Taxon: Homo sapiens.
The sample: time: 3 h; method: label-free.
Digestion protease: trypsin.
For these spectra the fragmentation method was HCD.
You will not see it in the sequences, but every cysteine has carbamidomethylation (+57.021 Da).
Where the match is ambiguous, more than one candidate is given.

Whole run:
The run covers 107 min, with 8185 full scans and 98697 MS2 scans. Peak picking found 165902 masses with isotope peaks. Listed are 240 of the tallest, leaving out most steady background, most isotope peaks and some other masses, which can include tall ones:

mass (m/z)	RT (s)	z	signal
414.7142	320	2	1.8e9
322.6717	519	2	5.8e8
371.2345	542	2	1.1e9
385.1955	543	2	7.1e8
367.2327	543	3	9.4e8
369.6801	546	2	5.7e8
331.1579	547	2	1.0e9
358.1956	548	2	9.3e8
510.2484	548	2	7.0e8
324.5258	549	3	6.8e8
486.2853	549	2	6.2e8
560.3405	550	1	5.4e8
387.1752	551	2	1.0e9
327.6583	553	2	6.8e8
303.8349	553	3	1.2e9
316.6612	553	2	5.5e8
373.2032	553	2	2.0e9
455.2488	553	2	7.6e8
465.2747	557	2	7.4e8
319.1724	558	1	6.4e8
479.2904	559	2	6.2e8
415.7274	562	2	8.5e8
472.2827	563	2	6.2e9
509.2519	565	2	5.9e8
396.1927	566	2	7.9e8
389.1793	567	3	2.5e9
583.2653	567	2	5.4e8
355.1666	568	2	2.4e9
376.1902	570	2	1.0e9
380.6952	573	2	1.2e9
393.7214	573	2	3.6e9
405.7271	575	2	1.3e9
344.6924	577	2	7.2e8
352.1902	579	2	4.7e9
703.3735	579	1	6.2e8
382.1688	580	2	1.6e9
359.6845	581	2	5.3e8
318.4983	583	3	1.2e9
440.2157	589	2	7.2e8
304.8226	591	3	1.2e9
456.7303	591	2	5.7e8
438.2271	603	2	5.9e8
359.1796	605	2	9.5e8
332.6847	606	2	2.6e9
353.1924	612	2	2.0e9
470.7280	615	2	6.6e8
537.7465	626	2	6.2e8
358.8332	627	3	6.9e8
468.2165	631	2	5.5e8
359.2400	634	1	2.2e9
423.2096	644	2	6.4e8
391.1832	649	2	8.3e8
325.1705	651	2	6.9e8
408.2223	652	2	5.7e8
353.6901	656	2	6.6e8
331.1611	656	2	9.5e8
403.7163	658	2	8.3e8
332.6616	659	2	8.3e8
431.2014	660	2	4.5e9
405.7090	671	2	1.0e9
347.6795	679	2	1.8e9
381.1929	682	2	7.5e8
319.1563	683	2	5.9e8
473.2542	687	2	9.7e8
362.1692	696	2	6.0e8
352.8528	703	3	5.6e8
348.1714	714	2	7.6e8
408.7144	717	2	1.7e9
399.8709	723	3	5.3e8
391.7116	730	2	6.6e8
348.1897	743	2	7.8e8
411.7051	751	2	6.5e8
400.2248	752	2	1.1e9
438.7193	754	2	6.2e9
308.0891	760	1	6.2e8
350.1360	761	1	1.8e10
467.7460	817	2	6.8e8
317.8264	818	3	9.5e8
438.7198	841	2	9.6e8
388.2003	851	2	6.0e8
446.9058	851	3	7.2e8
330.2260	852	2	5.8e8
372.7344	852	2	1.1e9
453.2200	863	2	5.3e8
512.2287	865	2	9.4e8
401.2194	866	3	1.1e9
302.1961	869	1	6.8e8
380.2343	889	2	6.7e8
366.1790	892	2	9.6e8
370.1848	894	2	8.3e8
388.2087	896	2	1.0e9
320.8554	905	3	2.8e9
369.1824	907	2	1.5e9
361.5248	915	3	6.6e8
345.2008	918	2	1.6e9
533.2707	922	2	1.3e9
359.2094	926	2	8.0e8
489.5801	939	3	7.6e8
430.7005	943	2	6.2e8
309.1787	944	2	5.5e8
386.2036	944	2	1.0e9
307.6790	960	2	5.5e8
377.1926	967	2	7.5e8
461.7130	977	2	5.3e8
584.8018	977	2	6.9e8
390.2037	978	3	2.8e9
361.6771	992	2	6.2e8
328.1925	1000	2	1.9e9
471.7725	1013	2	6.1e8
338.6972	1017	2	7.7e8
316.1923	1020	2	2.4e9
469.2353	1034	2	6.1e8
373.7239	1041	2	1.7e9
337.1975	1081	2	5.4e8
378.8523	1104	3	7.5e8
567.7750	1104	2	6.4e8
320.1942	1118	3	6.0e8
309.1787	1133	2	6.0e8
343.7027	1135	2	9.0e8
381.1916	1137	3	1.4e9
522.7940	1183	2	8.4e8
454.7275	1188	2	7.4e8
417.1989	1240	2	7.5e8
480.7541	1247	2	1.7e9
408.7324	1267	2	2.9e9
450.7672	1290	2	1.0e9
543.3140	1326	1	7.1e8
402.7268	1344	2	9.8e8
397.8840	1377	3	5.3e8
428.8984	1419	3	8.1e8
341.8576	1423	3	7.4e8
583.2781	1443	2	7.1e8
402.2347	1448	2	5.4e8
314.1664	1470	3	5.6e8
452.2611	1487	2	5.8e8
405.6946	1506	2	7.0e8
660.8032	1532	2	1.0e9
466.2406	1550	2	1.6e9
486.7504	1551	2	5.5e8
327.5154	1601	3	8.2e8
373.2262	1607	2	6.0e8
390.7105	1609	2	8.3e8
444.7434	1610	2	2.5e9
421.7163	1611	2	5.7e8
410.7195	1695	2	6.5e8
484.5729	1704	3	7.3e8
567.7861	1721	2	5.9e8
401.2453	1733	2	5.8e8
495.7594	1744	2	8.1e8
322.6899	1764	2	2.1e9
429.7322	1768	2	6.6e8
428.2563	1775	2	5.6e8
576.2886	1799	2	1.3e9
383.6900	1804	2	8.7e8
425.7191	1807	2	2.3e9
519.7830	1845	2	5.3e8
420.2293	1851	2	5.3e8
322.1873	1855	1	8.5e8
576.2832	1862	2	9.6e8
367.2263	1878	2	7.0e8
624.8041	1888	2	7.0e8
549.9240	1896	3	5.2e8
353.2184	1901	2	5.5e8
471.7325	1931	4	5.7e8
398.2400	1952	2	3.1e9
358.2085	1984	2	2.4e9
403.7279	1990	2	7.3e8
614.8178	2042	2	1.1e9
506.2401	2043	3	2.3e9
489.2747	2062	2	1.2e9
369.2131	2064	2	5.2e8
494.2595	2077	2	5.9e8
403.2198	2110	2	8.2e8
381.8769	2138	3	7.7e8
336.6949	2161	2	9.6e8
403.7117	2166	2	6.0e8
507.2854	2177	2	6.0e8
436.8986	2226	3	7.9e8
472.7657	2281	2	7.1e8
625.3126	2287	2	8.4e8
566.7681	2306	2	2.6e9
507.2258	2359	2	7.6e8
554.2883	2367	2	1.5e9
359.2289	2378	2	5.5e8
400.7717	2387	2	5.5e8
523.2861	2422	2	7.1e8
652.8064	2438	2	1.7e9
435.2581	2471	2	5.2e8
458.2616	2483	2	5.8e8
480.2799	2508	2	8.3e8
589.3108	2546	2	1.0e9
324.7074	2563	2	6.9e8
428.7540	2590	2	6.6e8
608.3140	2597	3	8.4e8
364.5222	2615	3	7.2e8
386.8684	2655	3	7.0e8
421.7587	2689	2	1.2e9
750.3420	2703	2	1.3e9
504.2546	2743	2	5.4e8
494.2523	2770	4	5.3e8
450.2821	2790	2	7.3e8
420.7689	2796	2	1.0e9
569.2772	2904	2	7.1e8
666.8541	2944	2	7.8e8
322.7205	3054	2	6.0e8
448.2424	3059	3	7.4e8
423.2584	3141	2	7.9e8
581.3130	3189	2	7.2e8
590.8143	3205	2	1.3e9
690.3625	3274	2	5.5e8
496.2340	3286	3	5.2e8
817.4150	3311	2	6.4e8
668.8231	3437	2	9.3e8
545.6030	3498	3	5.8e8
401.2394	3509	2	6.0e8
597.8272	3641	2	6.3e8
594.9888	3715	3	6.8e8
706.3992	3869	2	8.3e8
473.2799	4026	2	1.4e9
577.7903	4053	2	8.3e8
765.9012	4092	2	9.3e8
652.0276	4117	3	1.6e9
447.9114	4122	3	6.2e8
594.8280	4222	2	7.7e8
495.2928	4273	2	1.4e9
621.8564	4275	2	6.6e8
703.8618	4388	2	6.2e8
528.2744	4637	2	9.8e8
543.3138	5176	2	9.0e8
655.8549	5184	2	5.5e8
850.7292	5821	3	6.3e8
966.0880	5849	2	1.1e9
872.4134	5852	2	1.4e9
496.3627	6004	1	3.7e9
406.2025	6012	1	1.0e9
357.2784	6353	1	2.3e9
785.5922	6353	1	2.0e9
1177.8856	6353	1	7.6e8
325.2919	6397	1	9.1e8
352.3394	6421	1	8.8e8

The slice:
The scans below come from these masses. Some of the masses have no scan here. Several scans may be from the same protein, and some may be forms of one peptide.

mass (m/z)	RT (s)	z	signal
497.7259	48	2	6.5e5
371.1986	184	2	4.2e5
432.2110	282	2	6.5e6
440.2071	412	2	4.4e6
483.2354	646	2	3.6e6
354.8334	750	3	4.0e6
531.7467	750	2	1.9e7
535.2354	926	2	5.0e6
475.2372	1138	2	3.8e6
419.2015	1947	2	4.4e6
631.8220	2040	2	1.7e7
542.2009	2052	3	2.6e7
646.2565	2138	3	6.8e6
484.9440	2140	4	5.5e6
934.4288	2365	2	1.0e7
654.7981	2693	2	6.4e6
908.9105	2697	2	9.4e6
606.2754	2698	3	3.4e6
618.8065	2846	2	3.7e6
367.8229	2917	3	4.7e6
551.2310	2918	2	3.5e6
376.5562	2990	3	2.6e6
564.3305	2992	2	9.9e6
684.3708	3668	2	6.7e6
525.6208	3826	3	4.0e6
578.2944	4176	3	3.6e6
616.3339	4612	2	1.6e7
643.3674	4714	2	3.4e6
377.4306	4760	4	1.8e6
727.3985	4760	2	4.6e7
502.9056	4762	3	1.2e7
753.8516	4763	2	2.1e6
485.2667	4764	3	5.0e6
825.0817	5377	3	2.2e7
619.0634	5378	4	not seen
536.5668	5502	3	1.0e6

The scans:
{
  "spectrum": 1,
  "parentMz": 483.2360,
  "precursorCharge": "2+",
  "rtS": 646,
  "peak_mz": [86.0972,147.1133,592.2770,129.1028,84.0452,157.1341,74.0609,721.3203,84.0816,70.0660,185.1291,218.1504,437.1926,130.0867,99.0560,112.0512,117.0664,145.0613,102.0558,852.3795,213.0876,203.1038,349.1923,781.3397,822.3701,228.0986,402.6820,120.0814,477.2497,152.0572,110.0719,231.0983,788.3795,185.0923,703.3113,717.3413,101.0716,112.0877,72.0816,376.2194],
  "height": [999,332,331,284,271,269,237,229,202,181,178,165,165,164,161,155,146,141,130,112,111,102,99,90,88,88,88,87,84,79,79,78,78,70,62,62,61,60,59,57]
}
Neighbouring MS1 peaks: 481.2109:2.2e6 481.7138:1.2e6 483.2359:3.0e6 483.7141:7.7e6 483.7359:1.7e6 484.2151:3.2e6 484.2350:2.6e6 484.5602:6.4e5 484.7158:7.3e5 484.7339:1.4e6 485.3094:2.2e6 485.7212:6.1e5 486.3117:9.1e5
Best candidate: IAEM[Oxidation]ETQK
Confidence: 0.99
Fragment assignments:
- Imm-T, 74.0609
- Imm-E-H2O, 84.0452
- Imm-K-NH3, 84.0816
- Imm-L/I, 86.0972
- Imm-Q, 101.0716
- Imm-E, 102.0558
- y1-H2O+, 129.1028
- y1-NH3+, 130.0867
- y1+, 147.1133
- a2+, 157.1341
- b2+, 185.1291
- y3+, 376.2194
- y6-CH4SO+, 717.3413
- y6+, 781.3397
- y7-CH4SO+, 788.3795
- y7+, 852.3795

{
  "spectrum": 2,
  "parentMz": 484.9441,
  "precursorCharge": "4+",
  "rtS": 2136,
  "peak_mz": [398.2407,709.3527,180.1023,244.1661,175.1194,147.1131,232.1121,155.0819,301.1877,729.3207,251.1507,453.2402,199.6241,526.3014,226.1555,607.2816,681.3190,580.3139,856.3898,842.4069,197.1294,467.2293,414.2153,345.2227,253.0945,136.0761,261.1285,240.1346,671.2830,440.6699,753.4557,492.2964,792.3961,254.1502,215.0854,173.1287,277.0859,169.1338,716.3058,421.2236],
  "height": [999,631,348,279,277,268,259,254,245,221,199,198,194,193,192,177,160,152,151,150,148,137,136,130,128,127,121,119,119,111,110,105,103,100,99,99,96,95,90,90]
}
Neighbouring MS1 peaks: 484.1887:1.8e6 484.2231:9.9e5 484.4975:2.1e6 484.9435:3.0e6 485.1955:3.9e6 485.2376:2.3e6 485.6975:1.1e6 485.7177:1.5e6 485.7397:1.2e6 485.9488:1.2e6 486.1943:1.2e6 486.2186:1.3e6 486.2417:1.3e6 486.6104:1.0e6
Best candidate: M[Oxidation]EEESGAPGVPSGNGAPGPK plus an iron(III) ion in place of three protons (+52.911 Da), site not determined
Confidence: 0.40
Other candidates: other, probability 0.60
Fragment assignments:
- y1+, 147.1131
- y4++, 199.6241
- y2-H2O+, 226.1555
- y2+, 244.1661
- int. PGV, 254.1502
- b2+, 277.0859
- y3+, 301.1877
- y4+, 398.2407
- y6+, 526.3014

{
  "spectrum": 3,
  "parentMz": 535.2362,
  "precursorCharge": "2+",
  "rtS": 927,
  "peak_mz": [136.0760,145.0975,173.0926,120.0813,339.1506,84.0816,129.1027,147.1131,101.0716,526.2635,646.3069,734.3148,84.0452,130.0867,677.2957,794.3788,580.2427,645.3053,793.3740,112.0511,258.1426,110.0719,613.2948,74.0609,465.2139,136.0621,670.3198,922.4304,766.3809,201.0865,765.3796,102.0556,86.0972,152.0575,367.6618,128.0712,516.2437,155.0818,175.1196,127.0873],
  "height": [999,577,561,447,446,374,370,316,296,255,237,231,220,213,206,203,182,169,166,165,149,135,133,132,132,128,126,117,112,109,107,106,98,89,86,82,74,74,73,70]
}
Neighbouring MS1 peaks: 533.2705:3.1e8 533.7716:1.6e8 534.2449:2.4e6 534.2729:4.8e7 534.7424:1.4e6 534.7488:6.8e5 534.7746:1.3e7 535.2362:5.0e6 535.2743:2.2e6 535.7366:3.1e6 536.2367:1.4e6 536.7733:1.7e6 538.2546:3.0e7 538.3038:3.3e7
Best candidate: TAYGPN[Deamidated]GM[Oxidation]NK
Confidence: 0.98
Fragment assignments:
- a1+, 74.0609
- Imm-K-NH3, 84.0816
- y1-H2O+, 129.1027
- y1-NH3+, 130.0867
- Imm-Y, 136.0760
- a2+, 145.0975
- y1+, 147.1131
- b2-H2O+, 155.0818
- b2+, 173.0926
- y6++, 339.1506
- y7++, 367.6618
- y4+, 465.2139
- y5-CH4SO+, 516.2437
- y5+, 580.2427
- y6-CH4SO+, 613.2948
- y7-CH4SO+, 670.3198
- y6+, 677.2957
- y7+, 734.3148

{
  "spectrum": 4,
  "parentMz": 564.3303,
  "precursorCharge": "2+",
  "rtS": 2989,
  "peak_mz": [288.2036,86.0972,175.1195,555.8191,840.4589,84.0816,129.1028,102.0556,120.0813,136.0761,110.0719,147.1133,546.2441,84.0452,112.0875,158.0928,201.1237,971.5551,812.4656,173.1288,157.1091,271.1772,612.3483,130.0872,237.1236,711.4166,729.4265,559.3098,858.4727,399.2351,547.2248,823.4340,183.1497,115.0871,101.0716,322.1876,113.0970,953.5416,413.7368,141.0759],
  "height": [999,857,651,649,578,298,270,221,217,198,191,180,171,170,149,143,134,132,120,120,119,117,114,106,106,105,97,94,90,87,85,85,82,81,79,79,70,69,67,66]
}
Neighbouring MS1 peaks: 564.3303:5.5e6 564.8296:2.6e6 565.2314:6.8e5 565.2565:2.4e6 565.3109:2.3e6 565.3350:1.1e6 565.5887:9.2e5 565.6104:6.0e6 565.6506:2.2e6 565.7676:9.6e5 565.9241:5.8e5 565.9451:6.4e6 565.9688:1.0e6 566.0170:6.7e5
Best candidate: RIEVNVELR
Confidence: 0.99
Fragment assignments:
- Imm-E-H2O, 84.0452
- Imm-L/I, 86.0972
- Imm-E, 102.0556
- Imm-R-NH3, 112.0875
- y1-H2O+, 157.1091
- y1-NH3+, 158.0928
- y1+, 175.1195
- y2-NH3+, 271.1772
- y2+, 288.2036
- b3+, 399.2351
- p-NH3++, 555.8191
- b5+, 612.3483
- b6+, 711.4166
- y6+, 729.4265
- a7+, 812.4656
- b7-NH3+, 823.4340
- b7+, 840.4589
- y7+, 858.4727
- b8+, 953.5416
- y8+, 971.5551

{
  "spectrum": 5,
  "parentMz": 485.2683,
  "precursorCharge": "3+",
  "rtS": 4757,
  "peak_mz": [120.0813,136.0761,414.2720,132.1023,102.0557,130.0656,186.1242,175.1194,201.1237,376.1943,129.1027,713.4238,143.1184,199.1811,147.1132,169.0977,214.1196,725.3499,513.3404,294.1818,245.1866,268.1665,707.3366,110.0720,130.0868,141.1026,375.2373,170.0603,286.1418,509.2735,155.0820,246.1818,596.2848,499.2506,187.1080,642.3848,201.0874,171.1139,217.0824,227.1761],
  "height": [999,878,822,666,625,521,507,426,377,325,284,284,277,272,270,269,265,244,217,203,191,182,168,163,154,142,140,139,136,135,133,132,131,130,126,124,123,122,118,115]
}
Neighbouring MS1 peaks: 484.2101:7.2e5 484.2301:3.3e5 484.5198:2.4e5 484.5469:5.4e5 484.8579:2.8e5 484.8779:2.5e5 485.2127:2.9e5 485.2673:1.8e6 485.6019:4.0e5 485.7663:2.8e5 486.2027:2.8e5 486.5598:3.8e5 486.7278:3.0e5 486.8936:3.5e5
Best candidate: NVGLDIEAEVPAVK
Confidence: 0.99
Fragment assignments:
- Imm-E, 102.0557
- y1-H2O+, 129.1027
- y1-NH3+, 130.0868
- y1+, 147.1132
- a2+, 186.1242
- b2+, 214.1196
- y2+, 246.1818
- int. VPA, 268.1665
- int. GLD, 286.1418
- y4+, 414.2720
- b5+, 499.2506
- y5+, 513.3404
- y6+, 642.3848
- y7+, 713.4238

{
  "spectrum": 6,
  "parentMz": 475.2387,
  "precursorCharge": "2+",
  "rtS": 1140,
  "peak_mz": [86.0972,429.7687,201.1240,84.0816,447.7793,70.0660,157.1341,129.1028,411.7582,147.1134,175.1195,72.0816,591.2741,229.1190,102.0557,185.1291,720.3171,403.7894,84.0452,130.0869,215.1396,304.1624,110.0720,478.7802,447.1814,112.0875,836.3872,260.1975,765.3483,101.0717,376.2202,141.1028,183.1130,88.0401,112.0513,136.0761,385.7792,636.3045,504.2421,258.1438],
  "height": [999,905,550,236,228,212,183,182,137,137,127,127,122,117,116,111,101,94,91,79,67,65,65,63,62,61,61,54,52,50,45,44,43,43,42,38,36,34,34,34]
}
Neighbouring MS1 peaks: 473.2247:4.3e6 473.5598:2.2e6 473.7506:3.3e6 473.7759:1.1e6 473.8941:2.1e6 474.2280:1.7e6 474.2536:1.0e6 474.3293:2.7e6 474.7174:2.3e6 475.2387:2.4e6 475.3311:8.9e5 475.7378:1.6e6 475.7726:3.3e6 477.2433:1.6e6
Against scan 1, this peptide measures about 15.99 Da lighter. Shared peaks include scan 1's b2+, y1+ and y3+. Shifted by that mass: scan 1's y6+ to 765.3483, y7+ to 836.3872.
Best candidate: IAEMETQK
Confidence: 0.99
Fragment assignments:
- Imm-E-H2O, 84.0452
- Imm-K-NH3, 84.0816
- Imm-L/I, 86.0972
- Imm-Q, 101.0717
- Imm-E, 102.0557
- y1-H2O+, 129.1028
- y1-NH3+, 130.0869
- y1+, 147.1134
- a2+, 157.1341
- b2+, 185.1291
- y2-NH3+, 258.1438
- y3+, 376.2202
- y5+, 636.3045
- y6+, 765.3483
- y7+, 836.3872

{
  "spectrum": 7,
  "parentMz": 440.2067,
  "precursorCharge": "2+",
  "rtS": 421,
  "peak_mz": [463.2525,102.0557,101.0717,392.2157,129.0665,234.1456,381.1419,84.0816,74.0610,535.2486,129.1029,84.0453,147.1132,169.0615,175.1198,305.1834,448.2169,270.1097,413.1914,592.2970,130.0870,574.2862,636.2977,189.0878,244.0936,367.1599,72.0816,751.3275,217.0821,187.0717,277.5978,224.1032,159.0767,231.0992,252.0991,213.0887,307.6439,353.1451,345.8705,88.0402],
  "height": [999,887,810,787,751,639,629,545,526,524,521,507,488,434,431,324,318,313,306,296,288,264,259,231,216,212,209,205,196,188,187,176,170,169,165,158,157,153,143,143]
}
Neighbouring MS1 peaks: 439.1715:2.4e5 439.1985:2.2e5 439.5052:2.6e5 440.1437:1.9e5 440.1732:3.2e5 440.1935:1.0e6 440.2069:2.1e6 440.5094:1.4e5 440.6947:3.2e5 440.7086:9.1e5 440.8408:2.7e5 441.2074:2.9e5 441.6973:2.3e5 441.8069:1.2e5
Best candidate: EGTEASASK
Confidence: 0.99
Fragment assignments:
- Imm-T, 74.0610
- Imm-E-H2O, 84.0453
- Imm-K-NH3, 84.0816
- a1+, 102.0557
- y1-H2O+, 129.1029
- y1-NH3+, 130.0870
- y1+, 147.1132
- a2+, 159.0767
- b2-H2O+, 169.0615
- b2+, 187.0717
- int. TE-H2O, 213.0887
- int. TE, 231.0992
- y2+, 234.1456
- b3-H2O+, 270.1097
- y3+, 305.1834
- y4+, 392.2157
- y5+, 463.2525
- y6-H2O+, 574.2862
- y6+, 592.2970
Probable second peptide in the scan: GADTSSADR [z=2] - b2+ 129.0665, y1+ 175.1198, b3+ 244.0936, y4+ 448.2169, y5+ 535.2486, y6+ 636.2977, y7+ 751.3275

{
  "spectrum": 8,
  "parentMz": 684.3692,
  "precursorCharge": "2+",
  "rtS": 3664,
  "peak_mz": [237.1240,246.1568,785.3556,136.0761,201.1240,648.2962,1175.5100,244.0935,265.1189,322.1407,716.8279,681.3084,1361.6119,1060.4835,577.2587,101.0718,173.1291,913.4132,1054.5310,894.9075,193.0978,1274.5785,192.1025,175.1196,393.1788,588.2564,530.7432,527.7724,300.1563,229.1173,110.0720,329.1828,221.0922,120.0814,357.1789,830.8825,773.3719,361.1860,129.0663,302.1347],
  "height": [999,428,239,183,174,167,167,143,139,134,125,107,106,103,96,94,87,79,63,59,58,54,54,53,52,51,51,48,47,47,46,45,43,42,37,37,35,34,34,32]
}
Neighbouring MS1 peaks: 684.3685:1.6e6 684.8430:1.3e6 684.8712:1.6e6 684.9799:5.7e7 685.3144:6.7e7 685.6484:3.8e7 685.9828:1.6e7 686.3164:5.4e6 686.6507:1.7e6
Best candidate: TVLPFVNTHPDK
Confidence: 0.60
Other candidates: other, probability 0.40
Fragment assignments:
- Imm-H, 110.0720
- Imm-F, 120.0814
- a2+, 173.1291
- b2+, 201.1240
- y9++, 527.7724
- y9+, 1054.5310

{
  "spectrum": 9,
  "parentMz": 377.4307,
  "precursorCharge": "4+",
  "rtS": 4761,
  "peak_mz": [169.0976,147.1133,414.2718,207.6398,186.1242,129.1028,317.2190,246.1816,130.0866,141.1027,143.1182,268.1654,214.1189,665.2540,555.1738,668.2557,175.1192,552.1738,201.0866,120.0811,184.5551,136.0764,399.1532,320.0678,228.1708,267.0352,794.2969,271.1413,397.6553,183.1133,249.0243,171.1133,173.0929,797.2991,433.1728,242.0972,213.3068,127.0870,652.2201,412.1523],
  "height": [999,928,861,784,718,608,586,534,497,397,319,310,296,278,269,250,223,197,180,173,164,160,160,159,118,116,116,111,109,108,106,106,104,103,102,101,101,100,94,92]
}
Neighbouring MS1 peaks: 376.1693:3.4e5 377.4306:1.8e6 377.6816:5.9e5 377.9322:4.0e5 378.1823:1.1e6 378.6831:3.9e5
Relative to scan 5, this peptide measures about 52.91 Da heavier. Recurring here: that scan's b2+, y1+, y2+ and y4+.
Best candidate: NVGLDIEAEVPAVK with an iron(III) ion in place of three protons (+52.911 Da) (unlocalised)
Confidence: 0.90
Fragment assignments:
- y1-H2O+, 129.1028
- y1-NH3+, 130.0866
- int. PA-CO, 141.1027
- int. GL-CO, 143.1182
- y1+, 147.1133
- int. PA, 169.0976
- int. GL, 171.1133
- int. EA-CO, 173.0929
- a2+, 186.1242
- int. EA, 201.0866
- y4++, 207.6398
- b2+, 214.1189
- y2-H2O+, 228.1708
- y2+, 246.1816
- int. VPA, 268.1654
- b3+, 271.1413
- y3+, 317.2190
- y4+, 414.2718
- b6+, 665.2540
- b7+, 794.2969

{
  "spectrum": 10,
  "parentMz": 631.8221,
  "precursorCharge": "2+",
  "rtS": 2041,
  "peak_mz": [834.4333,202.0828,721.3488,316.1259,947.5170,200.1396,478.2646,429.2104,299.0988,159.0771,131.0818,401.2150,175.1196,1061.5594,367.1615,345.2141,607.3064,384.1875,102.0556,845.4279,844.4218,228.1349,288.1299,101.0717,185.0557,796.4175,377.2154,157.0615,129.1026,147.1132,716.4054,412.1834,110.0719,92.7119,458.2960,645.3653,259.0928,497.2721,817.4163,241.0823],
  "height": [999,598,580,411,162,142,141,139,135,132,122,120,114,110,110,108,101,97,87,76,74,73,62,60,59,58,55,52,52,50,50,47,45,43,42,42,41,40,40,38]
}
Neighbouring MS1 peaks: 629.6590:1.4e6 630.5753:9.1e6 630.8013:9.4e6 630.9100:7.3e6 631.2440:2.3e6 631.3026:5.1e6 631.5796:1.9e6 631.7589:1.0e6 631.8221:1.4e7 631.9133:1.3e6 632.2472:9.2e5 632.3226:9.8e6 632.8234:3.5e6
Best candidate: SNNIINETTTR
Confidence: 0.99
Fragment assignments:
- Imm-E, 102.0556
- y1+, 175.1196
- b2-NH3+, 185.0557
- int. NI-CO, 200.1396
- b2+, 202.0828
- int. NI, 228.1349
- a3+, 288.1299
- b3-NH3+, 299.0988
- b3+, 316.1259
- y3+, 377.2154
- a4+, 401.2150
- b4-NH3+, 412.1834
- b4+, 429.2104
- y4+, 478.2646
- y5+, 607.3064
- y6+, 721.3488
- y7+, 834.4333
- y8+, 947.5170
- y9+, 1061.5594

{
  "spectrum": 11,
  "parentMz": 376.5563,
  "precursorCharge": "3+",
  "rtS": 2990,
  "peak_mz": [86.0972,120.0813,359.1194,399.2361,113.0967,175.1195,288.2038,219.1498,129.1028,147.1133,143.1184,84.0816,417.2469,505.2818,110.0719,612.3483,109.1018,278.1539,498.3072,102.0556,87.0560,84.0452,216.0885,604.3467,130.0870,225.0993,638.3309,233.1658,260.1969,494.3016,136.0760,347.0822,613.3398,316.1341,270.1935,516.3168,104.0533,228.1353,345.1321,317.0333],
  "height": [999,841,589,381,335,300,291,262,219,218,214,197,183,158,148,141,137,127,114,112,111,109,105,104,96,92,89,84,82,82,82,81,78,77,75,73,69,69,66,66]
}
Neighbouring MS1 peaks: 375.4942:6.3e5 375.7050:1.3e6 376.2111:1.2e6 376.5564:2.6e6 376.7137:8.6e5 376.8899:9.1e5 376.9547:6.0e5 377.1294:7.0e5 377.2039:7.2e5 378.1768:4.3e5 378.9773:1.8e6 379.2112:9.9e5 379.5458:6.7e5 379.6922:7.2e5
The same neutral mass as scan 4, at another charge and at about the same time. Recurring here: that scan's b3+, b5+, y1+ and y2+.
Best candidate: RIEVNVELR
Confidence: 0.99
Fragment assignments:
- Imm-E-H2O, 84.0452
- Imm-L/I, 86.0972
- Imm-N, 87.0560
- Imm-E, 102.0556
- y1+, 175.1195
- b2+, 270.1935
- y2+, 288.2038
- b3+, 399.2361
- y3+, 417.2469
- b4+, 498.3072
- y4+, 516.3168
- b5+, 612.3483

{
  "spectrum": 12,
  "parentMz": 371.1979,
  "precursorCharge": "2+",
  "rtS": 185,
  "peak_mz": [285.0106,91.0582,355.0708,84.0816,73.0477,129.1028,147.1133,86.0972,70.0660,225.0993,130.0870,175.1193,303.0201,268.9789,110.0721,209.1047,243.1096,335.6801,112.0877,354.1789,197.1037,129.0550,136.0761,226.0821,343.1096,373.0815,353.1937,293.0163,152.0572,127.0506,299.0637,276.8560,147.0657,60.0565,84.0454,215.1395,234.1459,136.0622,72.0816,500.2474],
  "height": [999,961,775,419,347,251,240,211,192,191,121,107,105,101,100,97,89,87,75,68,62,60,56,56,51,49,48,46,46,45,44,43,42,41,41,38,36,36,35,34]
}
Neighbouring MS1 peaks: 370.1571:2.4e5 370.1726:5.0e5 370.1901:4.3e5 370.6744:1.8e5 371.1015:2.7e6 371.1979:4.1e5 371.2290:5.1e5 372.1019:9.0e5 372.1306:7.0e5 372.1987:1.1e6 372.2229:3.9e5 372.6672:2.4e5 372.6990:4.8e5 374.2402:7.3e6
Best candidate: AHEVASK
Confidence: 0.90
Fragment assignments:
- Imm-V, 72.0816
- Imm-E-H2O, 84.0454
- Imm-K-NH3, 84.0816
- Imm-H, 110.0721
- y1-H2O+, 129.1028
- y1-NH3+, 130.0870
- y1+, 147.1133
- b2+, 209.1047
- y2+, 234.1459
- y6++, 335.6801

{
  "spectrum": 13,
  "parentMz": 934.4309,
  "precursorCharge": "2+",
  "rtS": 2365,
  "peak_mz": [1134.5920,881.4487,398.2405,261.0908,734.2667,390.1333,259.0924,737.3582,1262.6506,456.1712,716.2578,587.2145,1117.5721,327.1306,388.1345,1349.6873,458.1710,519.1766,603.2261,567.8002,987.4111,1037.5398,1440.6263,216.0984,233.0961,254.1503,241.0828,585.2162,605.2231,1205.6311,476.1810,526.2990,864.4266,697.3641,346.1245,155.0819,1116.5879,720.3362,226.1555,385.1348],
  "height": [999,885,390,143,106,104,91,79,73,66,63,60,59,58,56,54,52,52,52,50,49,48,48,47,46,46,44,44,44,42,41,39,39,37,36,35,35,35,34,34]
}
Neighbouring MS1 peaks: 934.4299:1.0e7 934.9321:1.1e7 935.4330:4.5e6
Best candidate: MEEESGAPGVPSGNGAPGPK
Confidence: 0.99
Fragment assignments:
- int. PG, 155.0819
- int. SGA, 216.0984
- y2-H2O+, 226.1555
- a2+, 233.0961
- int. EE-H2O, 241.0828
- int. PGV, 254.1503
- int. EE, 259.0924
- b2+, 261.0908
- int. EES, 346.1245
- int. EEE, 388.1345
- b3+, 390.1333
- y4+, 398.2405
- b4+, 519.1766
- y6+, 526.2990
- y13++, 567.8002
- y8+, 697.3641
- b7-H2O+, 716.2578
- b7+, 734.2667
- y10-NH3+, 864.4266
- y10+, 881.4487
- b10+, 987.4111
- y12+, 1037.5398
- y13-H2O+, 1116.5879
- y13-NH3+, 1117.5721
- y13+, 1134.5920
- y14+, 1205.6311
- y15+, 1262.6506
- y16+, 1349.6873

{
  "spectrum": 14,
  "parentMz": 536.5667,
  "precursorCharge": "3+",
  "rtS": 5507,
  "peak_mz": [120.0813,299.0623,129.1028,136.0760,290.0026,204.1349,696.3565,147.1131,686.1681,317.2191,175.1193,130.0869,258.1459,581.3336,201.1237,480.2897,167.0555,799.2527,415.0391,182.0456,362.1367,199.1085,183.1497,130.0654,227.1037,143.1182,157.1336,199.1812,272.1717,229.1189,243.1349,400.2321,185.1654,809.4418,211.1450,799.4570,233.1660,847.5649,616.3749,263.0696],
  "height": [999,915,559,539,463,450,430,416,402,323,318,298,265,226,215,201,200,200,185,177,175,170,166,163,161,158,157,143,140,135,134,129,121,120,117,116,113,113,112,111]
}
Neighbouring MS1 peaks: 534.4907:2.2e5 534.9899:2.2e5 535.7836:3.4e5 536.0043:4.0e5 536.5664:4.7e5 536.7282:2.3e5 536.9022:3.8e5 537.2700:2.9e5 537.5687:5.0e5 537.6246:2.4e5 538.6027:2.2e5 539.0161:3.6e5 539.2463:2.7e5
Best candidate: DM[Oxidation]LEAGILDTYLGK, carrying an iron(III) ion in place of three protons (+52.911 Da) at an undetermined site
Confidence: 0.90
Fragment assignments:
- y1-H2O+, 129.1028
- y1-NH3+, 130.0869
- Imm-Y, 136.0760
- y1+, 147.1131
- y2+, 204.1349
- b2+, 263.0696
- y3+, 317.2191
- y5+, 581.3336
- b6+, 686.1681
- y6+, 696.3565
- b7+, 799.2527
- y7+, 809.4418

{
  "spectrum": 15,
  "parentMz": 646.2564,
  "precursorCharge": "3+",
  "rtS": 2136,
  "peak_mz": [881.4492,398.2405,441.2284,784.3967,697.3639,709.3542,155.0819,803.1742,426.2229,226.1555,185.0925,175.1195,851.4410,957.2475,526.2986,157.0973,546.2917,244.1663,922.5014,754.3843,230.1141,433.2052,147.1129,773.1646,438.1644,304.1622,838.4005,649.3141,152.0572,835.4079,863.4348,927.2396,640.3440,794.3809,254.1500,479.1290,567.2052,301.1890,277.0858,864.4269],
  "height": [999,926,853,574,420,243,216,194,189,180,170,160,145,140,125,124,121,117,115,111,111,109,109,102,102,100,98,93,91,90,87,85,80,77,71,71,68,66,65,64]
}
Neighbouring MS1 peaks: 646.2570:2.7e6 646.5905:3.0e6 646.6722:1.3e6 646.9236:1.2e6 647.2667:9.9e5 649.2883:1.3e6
Relative to scan 13, this peptide measures about 68.90 Da heavier. Recurring here: that scan's y4+, y6+, y8+ and y10+. Moved by the same mass: scan 13's b7+ to 803.1742.
Best candidate: M[Oxidation]EEESGAPGVPSGNGAPGPK and an iron(III) ion in place of three protons (+52.911 Da), position not fixed by the fragments
Confidence: 0.90
Fragment assignments:
- y1+, 147.1129
- int. PG, 155.0819
- int. GV, 157.0973
- int. PS, 185.0925
- y2-H2O+, 226.1555
- y2+, 244.1663
- int. PGV, 254.1500
- b2+, 277.0858
- y3+, 301.1890
- y4+, 398.2405
- y10++, 441.2284
- y6+, 526.2986
- y7+, 640.3440
- y8+, 697.3639
- y9+, 784.3967
- b7+, 803.1742
- y10-H2O+, 863.4348
- y10-NH3+, 864.4269
- y10+, 881.4492
- b9+, 957.2475

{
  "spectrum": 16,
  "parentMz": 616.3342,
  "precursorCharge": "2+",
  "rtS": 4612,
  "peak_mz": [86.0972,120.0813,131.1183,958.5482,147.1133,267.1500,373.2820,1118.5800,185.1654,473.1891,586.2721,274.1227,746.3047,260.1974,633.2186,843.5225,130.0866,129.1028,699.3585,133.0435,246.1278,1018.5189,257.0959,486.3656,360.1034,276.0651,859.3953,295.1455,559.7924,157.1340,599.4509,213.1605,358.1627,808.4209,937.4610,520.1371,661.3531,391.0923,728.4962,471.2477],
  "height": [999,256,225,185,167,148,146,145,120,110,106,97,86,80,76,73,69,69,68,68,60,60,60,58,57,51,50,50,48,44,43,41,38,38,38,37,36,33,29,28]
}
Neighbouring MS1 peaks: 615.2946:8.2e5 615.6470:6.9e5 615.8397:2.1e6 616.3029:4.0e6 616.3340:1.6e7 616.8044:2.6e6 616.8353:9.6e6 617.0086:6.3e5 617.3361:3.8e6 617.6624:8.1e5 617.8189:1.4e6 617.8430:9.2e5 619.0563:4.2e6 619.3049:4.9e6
Best candidate: ICDDELILIK
Confidence: 0.99
Fragment assignments:
- Imm-L/I, 86.0972
- y1-H2O+, 129.1028
- y1-NH3+, 130.0866
- Imm-C(cam), 133.0435
- y1+, 147.1133
- a2+, 246.1278
- y2+, 260.1974
- b2+, 274.1227
- int. CD, 276.0651
- int. DEL, 358.1627
- int. DDE, 360.1034
- y3+, 373.2820
- int. CDD, 391.0923
- int. DELI, 471.2477
- int. DDEL, 473.1891
- y4+, 486.3656
- int. CDDE, 520.1371
- y9++, 559.7924
- y5+, 599.4509
- b5+, 633.2186
- y6+, 728.4962
- b6+, 746.3047
- y7+, 843.5225
- b7+, 859.3953
- y8+, 958.5482
- y9+, 1118.5800

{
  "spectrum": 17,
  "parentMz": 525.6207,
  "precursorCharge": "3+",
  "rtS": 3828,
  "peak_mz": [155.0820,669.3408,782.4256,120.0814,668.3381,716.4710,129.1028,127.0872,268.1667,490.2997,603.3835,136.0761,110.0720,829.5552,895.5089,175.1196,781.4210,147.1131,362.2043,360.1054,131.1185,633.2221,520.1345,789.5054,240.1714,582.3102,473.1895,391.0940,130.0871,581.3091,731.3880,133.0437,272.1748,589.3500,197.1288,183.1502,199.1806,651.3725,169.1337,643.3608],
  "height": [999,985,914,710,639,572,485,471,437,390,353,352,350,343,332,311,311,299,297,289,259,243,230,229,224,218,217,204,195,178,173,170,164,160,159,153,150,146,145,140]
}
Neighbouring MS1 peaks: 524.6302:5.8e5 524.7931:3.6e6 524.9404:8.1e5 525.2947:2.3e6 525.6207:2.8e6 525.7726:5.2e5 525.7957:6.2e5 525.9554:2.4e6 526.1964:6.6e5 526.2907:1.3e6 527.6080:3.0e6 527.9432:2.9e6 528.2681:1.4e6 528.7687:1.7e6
Compared with scan 16, this peptide measures about 343.19 Da heavier. The peaks in common include that scan's b5+ and y1+. Shifted by that mass, divided by the ion's charge: that scan's y2+ to 603.3835 (y5+ here), y3+ to 716.4710 (y6+ here), y4+ to 829.5552 (y7+ here), y9++ to 731.3880 (y12++ here).
Best candidate: ICDDELILIKNTK
Confidence: 0.99
Fragment assignments:
- y1-H2O+, 129.1028
- y1-NH3+, 130.0871
- Imm-C(cam), 133.0437
- y1+, 147.1131
- int. DDE, 360.1054
- y3+, 362.2043
- int. CDD, 391.0940
- int. DDEL, 473.1895
- y4+, 490.2997
- int. CDDE, 520.1345
- y5+, 603.3835
- b5+, 633.2221
- y11++, 651.3725
- y6+, 716.4710
- y12++, 731.3880
- y7+, 829.5552
Probable second peptide in the scan: GPILSFASTR [z=2] - b2+ 155.0820, y1+ 175.1196, b3+ 268.1667, y5+ 581.3091, y6+ 668.3381, y7+ 781.4210

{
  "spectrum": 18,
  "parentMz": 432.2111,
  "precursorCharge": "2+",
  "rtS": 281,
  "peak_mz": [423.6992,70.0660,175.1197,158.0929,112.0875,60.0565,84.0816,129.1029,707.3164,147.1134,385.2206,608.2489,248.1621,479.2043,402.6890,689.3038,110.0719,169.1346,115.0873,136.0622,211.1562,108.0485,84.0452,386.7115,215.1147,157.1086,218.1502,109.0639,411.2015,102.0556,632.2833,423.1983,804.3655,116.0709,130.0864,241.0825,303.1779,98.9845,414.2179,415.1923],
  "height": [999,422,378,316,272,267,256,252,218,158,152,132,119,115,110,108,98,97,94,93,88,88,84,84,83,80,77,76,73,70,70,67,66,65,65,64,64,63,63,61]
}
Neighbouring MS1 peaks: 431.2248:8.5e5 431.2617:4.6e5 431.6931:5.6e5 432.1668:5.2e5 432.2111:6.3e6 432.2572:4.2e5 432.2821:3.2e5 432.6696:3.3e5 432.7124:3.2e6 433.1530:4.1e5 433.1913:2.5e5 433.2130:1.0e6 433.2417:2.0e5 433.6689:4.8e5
Best candidate: RVECSGR
Confidence: 0.99
Fragment assignments:
- Imm-E-H2O, 84.0452
- Imm-E, 102.0556
- Imm-R-NH3, 112.0875
- y1-H2O+, 157.1086
- y1-NH3+, 158.0929
- y1+, 175.1197
- y2-NH3+, 215.1147
- b3+, 385.2206
- p-NH3++, 423.6992
- y4+, 479.2043
- y5+, 608.2489
- b5+, 632.2833
- b6+, 689.3038
- y6+, 707.3164

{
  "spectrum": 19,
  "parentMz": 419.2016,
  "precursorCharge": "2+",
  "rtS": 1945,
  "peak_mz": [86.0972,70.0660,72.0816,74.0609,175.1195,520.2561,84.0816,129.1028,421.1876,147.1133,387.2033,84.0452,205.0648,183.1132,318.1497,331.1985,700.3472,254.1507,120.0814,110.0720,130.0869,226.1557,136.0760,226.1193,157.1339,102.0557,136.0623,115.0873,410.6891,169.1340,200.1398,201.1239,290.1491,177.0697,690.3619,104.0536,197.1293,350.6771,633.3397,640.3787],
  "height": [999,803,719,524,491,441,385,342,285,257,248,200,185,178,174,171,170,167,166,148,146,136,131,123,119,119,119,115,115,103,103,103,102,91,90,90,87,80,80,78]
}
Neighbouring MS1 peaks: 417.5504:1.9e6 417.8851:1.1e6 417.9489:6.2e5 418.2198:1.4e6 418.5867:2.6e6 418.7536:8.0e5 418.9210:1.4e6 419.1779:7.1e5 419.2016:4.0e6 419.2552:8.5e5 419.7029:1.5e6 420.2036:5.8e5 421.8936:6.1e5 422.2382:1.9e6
Best candidate: M[Oxidation]GLVMDR
Confidence: 0.99
Fragment assignments:
- Imm-V, 72.0816
- Imm-L/I, 86.0972
- Imm-M, 104.0536
- y1+, 175.1195
- a2+, 177.0697
- b2+, 205.0648
- b3-CH4SO+, 254.1507
- y2+, 290.1491
- b3+, 318.1497
- p-CH4SO++, 387.2033
- p-NH3++, 410.6891
- y3+, 421.1876
- y4+, 520.2561
- y5+, 633.3397
- y6+, 690.3619

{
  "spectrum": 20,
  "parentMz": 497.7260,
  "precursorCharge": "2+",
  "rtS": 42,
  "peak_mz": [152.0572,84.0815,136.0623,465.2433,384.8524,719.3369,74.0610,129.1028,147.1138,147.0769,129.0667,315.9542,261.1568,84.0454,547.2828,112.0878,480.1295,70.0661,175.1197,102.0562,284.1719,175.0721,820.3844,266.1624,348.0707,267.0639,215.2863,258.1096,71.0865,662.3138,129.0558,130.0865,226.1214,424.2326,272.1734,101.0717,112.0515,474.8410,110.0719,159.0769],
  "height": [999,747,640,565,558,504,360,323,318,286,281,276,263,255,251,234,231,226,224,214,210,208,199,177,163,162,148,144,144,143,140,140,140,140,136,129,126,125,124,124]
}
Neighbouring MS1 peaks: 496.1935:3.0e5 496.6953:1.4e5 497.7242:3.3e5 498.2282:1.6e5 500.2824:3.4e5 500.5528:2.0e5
Best candidate: SSTGDGTQNK
Confidence: 0.99
Fragment assignments:
- Imm-T, 74.0610
- Imm-Q-NH3, 84.0454
- Imm-K-NH3, 84.0815
- Imm-Q, 101.0717
- y1-H2O+, 129.1028
- y1-NH3+, 130.0865
- a2+, 147.0769
- y1+, 147.1138
- b2+, 175.0721
- b3-H2O+, 258.1096
- y2+, 261.1568
- y5+, 547.2828
- y6+, 662.3138
- y7+, 719.3369
- y8+, 820.3844

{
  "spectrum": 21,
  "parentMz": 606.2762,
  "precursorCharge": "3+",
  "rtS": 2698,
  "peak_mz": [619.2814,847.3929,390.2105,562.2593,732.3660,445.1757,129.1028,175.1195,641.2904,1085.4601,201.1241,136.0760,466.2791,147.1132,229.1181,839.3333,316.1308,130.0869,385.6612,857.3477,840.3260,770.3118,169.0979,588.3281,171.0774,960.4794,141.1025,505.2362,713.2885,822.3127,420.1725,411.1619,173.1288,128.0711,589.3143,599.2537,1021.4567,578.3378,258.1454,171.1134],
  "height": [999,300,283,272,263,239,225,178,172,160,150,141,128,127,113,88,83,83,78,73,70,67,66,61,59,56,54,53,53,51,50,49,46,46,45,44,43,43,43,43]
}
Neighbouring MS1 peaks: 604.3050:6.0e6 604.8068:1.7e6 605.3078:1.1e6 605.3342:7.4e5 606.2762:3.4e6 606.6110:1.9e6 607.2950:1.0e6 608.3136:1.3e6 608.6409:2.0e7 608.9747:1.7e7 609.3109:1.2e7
Best candidate: PAM[Oxidation]EPGNGSLDLGGDSAGR
Confidence: 0.99
Fragment assignments:
- a2+, 141.1025
- b2+, 169.0979
- int. LG, 171.1134
- int. SL-CO, 173.1288
- y1+, 175.1195
- int. SL, 201.1241
- int. LD, 229.1181
- int. GSL, 258.1454
- b3+, 316.1308
- y4+, 390.2105
- b4+, 445.1757
- y5+, 505.2362
- y6+, 562.2593
- b6+, 599.2537
- y7+, 619.2814
- b7+, 713.2885
- y8+, 732.3660
- b8+, 770.3118
- b9-H2O+, 839.3333
- b9-NH3+, 840.3260
- y9+, 847.3929
- b9+, 857.3477
- y10+, 960.4794
- b11-CH4SO+, 1021.4567
- b11+, 1085.4601

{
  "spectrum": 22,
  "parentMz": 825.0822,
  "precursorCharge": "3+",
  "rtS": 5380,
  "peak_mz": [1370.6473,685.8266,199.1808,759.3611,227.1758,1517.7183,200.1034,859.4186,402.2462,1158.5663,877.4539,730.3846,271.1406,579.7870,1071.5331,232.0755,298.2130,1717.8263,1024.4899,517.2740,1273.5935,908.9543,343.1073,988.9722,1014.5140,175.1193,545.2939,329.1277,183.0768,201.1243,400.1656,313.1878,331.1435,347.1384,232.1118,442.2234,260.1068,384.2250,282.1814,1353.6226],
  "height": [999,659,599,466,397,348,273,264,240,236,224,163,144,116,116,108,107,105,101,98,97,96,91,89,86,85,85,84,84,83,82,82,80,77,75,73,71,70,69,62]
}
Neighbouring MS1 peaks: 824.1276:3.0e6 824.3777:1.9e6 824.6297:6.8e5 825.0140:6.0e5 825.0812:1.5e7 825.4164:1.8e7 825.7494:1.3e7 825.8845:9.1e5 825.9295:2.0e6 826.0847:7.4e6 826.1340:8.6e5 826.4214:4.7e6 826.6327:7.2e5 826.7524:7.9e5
Best candidate: LIAQACVSIFPDSGHFNVDNIR
Confidence: 0.99
Fragment assignments:
- y1+, 175.1193
- a2+, 199.1808
- int. AQ, 200.1034
- int. SI, 201.1243
- b2+, 227.1758
- int. AC, 232.0755
- int. CV-CO, 232.1118
- int. CV, 260.1068
- int. AQA, 271.1406
- b3+, 298.2130
- int. IAQ, 313.1878
- int. CVS-H2O, 329.1277
- int. ACV, 331.1435
- int. CVS, 347.1384
- int. IAQA, 384.2250
- y3+, 402.2462
- y4+, 517.2740
- y10++, 579.7870
- y12++, 685.8266
- y6+, 730.3846
- y13++, 759.3611
- y15++, 859.4186
- y7+, 877.4539
- y16++, 908.9543
- y17++, 988.9722
- y8+, 1014.5140
- y18++, 1024.4899
- y9+, 1071.5331
- y10+, 1158.5663
- y11+, 1273.5935
- y12-NH3+, 1353.6226
- y12+, 1370.6473
- y13+, 1517.7183
- y15+, 1717.8263

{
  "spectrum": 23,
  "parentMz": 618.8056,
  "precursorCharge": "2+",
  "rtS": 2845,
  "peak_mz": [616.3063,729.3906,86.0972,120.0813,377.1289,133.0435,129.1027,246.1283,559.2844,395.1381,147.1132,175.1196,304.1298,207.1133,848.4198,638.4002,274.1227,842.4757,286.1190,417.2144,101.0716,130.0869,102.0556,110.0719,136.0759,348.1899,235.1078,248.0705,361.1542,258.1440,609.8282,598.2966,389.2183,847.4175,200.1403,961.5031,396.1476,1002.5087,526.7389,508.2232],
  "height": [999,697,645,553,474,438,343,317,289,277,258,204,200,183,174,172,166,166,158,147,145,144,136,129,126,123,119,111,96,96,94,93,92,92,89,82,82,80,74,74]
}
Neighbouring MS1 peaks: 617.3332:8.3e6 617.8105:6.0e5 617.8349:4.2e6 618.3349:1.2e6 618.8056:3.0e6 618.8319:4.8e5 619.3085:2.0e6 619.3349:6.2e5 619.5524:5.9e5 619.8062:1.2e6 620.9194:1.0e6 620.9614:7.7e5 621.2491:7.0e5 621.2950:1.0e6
Best candidate: FSCIIGPNGSGK
Confidence: 0.99
Fragment assignments:
- Imm-L/I, 86.0972
- Imm-F, 120.0813
- y1-H2O+, 129.1027
- y1-NH3+, 130.0869
- Imm-C(cam), 133.0435
- y1+, 147.1132
- a2+, 207.1133
- b2+, 235.1078
- int. CI-CO, 246.1283
- int. SC, 248.0705
- int. CI, 274.1227
- y4+, 348.1899
- int. SCI, 361.1542
- b3-H2O+, 377.1289
- b3+, 395.1381
- b4+, 508.2232
- y6+, 559.2844
- y7-H2O+, 598.2966
- y7+, 616.3063
- y8+, 729.3906
- y9+, 842.4757
- y10+, 1002.5087

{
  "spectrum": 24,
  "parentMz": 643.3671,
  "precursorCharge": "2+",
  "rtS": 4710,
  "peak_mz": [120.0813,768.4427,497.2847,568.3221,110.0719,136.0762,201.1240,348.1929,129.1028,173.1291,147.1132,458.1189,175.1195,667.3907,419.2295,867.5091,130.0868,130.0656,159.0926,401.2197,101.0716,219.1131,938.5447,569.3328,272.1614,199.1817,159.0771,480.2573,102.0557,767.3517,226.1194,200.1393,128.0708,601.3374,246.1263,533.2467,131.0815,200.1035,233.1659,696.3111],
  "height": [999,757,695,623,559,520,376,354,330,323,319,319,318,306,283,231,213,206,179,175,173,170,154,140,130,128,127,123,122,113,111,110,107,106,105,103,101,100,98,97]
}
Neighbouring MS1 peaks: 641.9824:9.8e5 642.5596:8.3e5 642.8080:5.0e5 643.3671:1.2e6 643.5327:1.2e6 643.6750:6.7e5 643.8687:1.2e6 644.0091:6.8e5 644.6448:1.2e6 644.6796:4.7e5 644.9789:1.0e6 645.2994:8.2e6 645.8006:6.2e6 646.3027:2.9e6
Best candidate: SLFAVTVAPPGAR
Confidence: 0.99
Fragment assignments:
- Imm-F, 120.0813
- a2+, 173.1291
- y1+, 175.1195
- b2+, 201.1240
- int. FA, 219.1131
- int. PGA, 226.1194
- int. AVT, 272.1614
- b3+, 348.1929
- b4-H2O+, 401.2197
- b4+, 419.2295
- y5-NH3+, 480.2573
- y5+, 497.2847
- y6+, 568.3221
- b6-H2O+, 601.3374
- y7+, 667.3907
- y8+, 768.4427
- y9+, 867.5091
- y10+, 938.5447

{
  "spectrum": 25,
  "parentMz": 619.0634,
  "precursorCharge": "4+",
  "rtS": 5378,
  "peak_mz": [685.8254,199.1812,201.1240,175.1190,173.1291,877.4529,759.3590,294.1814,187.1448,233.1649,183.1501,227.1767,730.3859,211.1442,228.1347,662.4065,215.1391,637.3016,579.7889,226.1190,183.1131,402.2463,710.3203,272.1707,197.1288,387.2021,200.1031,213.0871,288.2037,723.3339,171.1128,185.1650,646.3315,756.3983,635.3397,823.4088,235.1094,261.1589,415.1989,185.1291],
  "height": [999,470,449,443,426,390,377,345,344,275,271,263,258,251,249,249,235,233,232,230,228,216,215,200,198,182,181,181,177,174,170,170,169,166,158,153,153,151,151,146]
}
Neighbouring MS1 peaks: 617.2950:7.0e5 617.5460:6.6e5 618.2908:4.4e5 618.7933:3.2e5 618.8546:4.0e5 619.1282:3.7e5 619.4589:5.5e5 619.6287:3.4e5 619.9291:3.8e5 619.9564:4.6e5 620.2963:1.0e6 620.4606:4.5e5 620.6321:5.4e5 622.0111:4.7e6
Same neutral mass as scan 22, in a different charge state and at about the same time. Recurring here: that scan's b2+, y1+, y3+, y6+, y7+, y10++, y12++ and y13++.
Best candidate: LIAQACVSIFPDSGHFNVDNIR
Confidence: 0.99
Fragment assignments:
- int. SI-CO, 173.1291
- y1+, 175.1190
- int. SI-H2O, 183.1131
- int. IA, 185.1291
- a2+, 199.1812
- int. AQ, 200.1031
- int. SI, 201.1240
- int. PD, 213.0871
- b2+, 227.1767
- int. NI, 228.1347
- int. IF-CO, 233.1649
- int. IF, 261.1589
- y2+, 288.2037
- y3+, 402.2463
- y10++, 579.7889
- y11++, 637.3016
- y12++, 685.8254
- y6+, 730.3859
- b7+, 756.3983
- y13++, 759.3590
- y7+, 877.4529

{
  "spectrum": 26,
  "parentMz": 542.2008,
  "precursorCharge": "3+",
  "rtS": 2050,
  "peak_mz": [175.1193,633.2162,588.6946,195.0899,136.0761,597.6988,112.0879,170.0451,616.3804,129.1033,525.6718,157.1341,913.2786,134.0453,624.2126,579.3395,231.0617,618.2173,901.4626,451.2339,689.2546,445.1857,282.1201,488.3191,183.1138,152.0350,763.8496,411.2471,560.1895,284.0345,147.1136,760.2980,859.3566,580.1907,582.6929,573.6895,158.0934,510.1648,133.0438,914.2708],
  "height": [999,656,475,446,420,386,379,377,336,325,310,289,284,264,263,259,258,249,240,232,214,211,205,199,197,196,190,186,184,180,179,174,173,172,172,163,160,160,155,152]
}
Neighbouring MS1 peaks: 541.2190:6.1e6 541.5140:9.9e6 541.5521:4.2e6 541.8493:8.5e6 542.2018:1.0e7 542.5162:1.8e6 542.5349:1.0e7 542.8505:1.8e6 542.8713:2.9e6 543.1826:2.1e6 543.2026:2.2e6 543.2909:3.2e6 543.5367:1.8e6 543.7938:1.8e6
Best candidate: no reliable match

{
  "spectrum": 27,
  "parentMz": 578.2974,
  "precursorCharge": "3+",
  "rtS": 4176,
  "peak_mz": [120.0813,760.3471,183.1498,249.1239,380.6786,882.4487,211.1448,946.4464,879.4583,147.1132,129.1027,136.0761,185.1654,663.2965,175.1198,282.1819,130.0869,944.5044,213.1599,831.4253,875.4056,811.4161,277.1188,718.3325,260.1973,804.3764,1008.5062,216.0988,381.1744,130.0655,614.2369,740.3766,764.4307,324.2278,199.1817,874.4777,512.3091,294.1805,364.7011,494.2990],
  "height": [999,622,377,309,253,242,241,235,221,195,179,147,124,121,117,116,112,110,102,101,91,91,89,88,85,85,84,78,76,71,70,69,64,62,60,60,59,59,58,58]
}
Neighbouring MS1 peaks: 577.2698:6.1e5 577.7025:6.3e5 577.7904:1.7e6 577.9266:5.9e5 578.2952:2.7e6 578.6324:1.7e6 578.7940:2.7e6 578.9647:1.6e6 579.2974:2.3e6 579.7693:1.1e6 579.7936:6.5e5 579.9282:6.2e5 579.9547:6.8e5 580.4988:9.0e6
Best candidate: PLLSTFSQVPGSENEK
Confidence: 0.90
Fragment assignments:
- Imm-F, 120.0813
- y1-H2O+, 129.1027
- y1-NH3+, 130.0869
- y1+, 147.1132
- a2+, 183.1498
- b2+, 211.1448
- int. SQ, 216.0988
- int. TF, 249.1239
- b3+, 324.2278
- y7++, 380.6786
- b5-H2O+, 494.2990
- b5+, 512.3091
- y6+, 663.2965
- y7+, 760.3471
- b8+, 874.4777

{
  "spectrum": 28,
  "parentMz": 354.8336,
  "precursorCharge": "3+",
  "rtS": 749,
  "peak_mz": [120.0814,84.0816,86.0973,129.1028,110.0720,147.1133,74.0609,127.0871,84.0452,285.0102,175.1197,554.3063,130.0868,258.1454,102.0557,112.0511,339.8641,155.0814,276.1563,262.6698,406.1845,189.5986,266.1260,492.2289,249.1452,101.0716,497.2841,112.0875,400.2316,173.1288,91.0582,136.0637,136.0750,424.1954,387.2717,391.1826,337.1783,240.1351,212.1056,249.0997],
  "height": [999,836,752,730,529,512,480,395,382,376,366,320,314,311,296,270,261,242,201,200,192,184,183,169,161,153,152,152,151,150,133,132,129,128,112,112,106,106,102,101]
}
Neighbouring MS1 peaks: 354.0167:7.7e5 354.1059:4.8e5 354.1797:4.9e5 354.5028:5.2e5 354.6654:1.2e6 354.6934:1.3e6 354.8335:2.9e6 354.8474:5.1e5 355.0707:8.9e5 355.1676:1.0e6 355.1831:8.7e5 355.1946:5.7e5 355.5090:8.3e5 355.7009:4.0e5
Best candidate: HQGTFTDEK
Confidence: 0.99
Fragment assignments:
- y1++, 74.0609
- Imm-E-H2O, 84.0452
- Imm-K-NH3, 84.0816
- Imm-Q, 101.0716
- Imm-E, 102.0557
- Imm-H, 110.0720
- Imm-F, 120.0814
- y1-H2O+, 129.1028
- y1-NH3+, 130.0868
- y1+, 147.1133
- b2-NH3+, 249.0997
- y2-H2O+, 258.1454
- b2+, 266.1260
- y2+, 276.1563
- y3+, 391.1826
- b4-H2O+, 406.1845
- b4+, 424.1954
- y4+, 492.2289

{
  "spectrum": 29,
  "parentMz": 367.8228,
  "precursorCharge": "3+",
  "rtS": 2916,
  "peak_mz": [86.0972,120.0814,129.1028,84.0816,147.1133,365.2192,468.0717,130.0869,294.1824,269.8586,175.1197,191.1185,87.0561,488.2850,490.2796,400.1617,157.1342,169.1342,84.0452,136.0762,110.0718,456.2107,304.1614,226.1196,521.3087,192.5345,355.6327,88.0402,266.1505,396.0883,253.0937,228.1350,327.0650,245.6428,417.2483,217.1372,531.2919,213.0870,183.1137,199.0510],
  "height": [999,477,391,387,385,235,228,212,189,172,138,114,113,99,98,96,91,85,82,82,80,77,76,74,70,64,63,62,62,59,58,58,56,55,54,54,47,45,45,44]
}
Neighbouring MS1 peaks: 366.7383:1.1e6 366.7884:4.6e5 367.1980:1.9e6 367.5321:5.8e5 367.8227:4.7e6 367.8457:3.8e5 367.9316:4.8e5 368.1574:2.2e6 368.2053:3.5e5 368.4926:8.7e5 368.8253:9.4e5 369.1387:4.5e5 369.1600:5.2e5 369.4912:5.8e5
Best candidate: NGQDLGVAFK, carrying an iron(III) ion in place of three protons (+52.911 Da) at an undetermined site
Confidence: 0.90
Fragment assignments:
- Imm-Q-NH3, 84.0452
- Imm-K-NH3, 84.0816
- Imm-L/I, 86.0972
- a1+, 87.0561
- Imm-F, 120.0814
- y1-H2O+, 129.1028
- y1-NH3+, 130.0869
- y1+, 147.1133
- y3++, 183.1137
- int. GVA, 228.1350
- y2+, 294.1824
- y3+, 365.2192
- b4+, 468.0717
- y5+, 521.3087

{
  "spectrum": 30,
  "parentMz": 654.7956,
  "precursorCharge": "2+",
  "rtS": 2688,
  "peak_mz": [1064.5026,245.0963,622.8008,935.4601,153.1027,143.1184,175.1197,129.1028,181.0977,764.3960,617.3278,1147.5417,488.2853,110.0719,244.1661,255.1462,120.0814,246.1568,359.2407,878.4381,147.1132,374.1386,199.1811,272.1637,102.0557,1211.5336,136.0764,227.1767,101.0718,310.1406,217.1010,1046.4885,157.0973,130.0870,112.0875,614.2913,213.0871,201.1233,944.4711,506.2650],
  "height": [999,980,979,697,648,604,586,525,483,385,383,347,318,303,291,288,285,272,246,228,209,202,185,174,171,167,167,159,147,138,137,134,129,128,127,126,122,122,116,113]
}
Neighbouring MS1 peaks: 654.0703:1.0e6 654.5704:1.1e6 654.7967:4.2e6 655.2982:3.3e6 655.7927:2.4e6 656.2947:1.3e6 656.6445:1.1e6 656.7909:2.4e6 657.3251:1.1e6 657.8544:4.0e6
Best candidate: PM[Oxidation]EGNFEEIAR
Confidence: 0.99
Fragment assignments:
- Imm-E, 102.0557
- Imm-R-NH3, 112.0875
- Imm-F, 120.0814
- y1+, 175.1197
- b2-CH4SO+, 181.0977
- a2+, 217.1010
- b2+, 245.0963
- y2+, 246.1568
- b3-CH4SO+, 310.1406
- y3+, 359.2407
- b3+, 374.1386
- y4+, 488.2853
- y5+, 617.3278
- p-CH4SO++, 622.8008
- y6+, 764.3960
- y7+, 878.4381
- y8+, 935.4601
- y9-H2O+, 1046.4885
- y9+, 1064.5026
- y10-CH4SO+, 1147.5417
- y10+, 1211.5336

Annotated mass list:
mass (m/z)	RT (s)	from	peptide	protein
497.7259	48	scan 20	SSTGDGTQNK	RNMT
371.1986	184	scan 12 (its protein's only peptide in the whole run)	AHEVASK	DOCK5 (rests on one peptide)
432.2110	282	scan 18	RVECSGR	ITGB2
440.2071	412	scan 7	EGTEASASK	HM13
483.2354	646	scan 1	IAEM[Oxidation]ETQK	SMC4
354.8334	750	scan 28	HQGTFTDEK	SMARCC1
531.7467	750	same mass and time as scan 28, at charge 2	HQGTFTDEK	SMARCC1
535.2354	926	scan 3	TAYGPN[Deamidated]GM[Oxidation]NK	CCT8
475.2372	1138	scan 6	IAEMETQK	SMC4
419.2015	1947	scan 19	M[Oxidation]GLVMDR	HNRNPM
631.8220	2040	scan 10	SNNIINETTTR	SMC4
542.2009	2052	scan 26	unknown	-
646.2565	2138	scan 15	M[Oxidation]EEESGAPGVPSGNGAPGPK and an iron(III) ion in place of three protons (+52.911 Da), position not fixed by the fragments	HNRNPM
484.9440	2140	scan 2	M[Oxidation]EEESGAPGVPSGNGAPGPK + an iron(III) ion in place of three protons (+52.911 Da) (site open) (only a guess)	HNRNPM, if the peptide is right
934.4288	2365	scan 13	MEEESGAPGVPSGNGAPGPK	HNRNPM
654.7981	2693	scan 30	PM[Oxidation]EGNFEEIAR	DDB1
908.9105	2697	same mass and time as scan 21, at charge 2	PAM[Oxidation]EPGNGSLDLGGDSAGR	HNRNPU
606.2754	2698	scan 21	PAM[Oxidation]EPGNGSLDLGGDSAGR	HNRNPU
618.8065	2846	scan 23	FSCIIGPNGSGK	SMC4
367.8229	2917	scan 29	NGQDLGVAFK with an iron(III) ion in place of three protons (+52.911 Da); the site is not settled	HNRNPU
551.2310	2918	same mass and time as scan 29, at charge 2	NGQDLGVAFK with an iron(III) ion in place of three protons (+52.911 Da); the site is not settled	HNRNPU
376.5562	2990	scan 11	RIEVNVELR	KPNA2
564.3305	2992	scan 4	RIEVNVELR	KPNA2
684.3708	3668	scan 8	TVLPFVNTHPDK (uncertain)	ITGB2, if the peptide is right
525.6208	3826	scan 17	ICDDELILIKNTK	TCP1
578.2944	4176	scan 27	PLLSTFSQVPGSENEK	THOC1
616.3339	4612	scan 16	ICDDELILIK	TCP1
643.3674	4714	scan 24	SLFAVTVAPPGAR	HNRNPU
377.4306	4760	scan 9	NVGLDIEAEVPAVK with an iron(III) ion in place of three protons (+52.911 Da) (unlocalised)	CCT8
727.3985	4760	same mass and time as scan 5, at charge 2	NVGLDIEAEVPAVK	CCT8
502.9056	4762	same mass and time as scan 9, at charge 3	NVGLDIEAEVPAVK and an iron(III) ion in place of three protons (+52.911 Da), position not fixed by the fragments	CCT8
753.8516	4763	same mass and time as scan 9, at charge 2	NVGLDIEAEVPAVK and an iron(III) ion in place of three protons (+52.911 Da), position not fixed by the fragments	CCT8
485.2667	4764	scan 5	NVGLDIEAEVPAVK	CCT8
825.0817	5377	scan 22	LIAQACVSIFPDSGHFNVDNIR	CCT8
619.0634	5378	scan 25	LIAQACVSIFPDSGHFNVDNIR	CCT8
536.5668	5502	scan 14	DM[Oxidation]LEAGILDTYLGK with an iron(III) ion in place of three protons (+52.911 Da) (unlocalised)	CCT8

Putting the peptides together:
- Scans 1, 6, 10 and 23: 3 peptides of Structural maintenance of chromosomes protein 4 (SMC4, Q9NTJ3). These scans cover residues 108-119, 334-341 and 435-445 of its 1288 residues.
- Scans 3, 5, 9, 14, 22 and 25: 4 peptides of T-complex protein 1 subunit theta (CCT8, P50990). These scans cover residues 45-54, 182-203 and 477-504 of its 548 residues.
- Scans 13, 15 and 19: 2 peptides of Heterogeneous nuclear ribonucleoprotein M (HNRNPM, P52272). These scans cover residues 18-37 and 437-443 of its 730 residues. Scan 2 may belong here too.
- Scans 16 and 17: 2 peptides of T-complex protein 1 subunit alpha (TCP1, P17987). These scans cover residues 356-368 of its 556 residues.
- Scans 21, 24 and 29: 3 peptides of Heterogeneous nuclear ribonucleoprotein U (HNRNPU, Q00839). These scans cover residues 51-69, 192-204 and 424-433 of its 825 residues.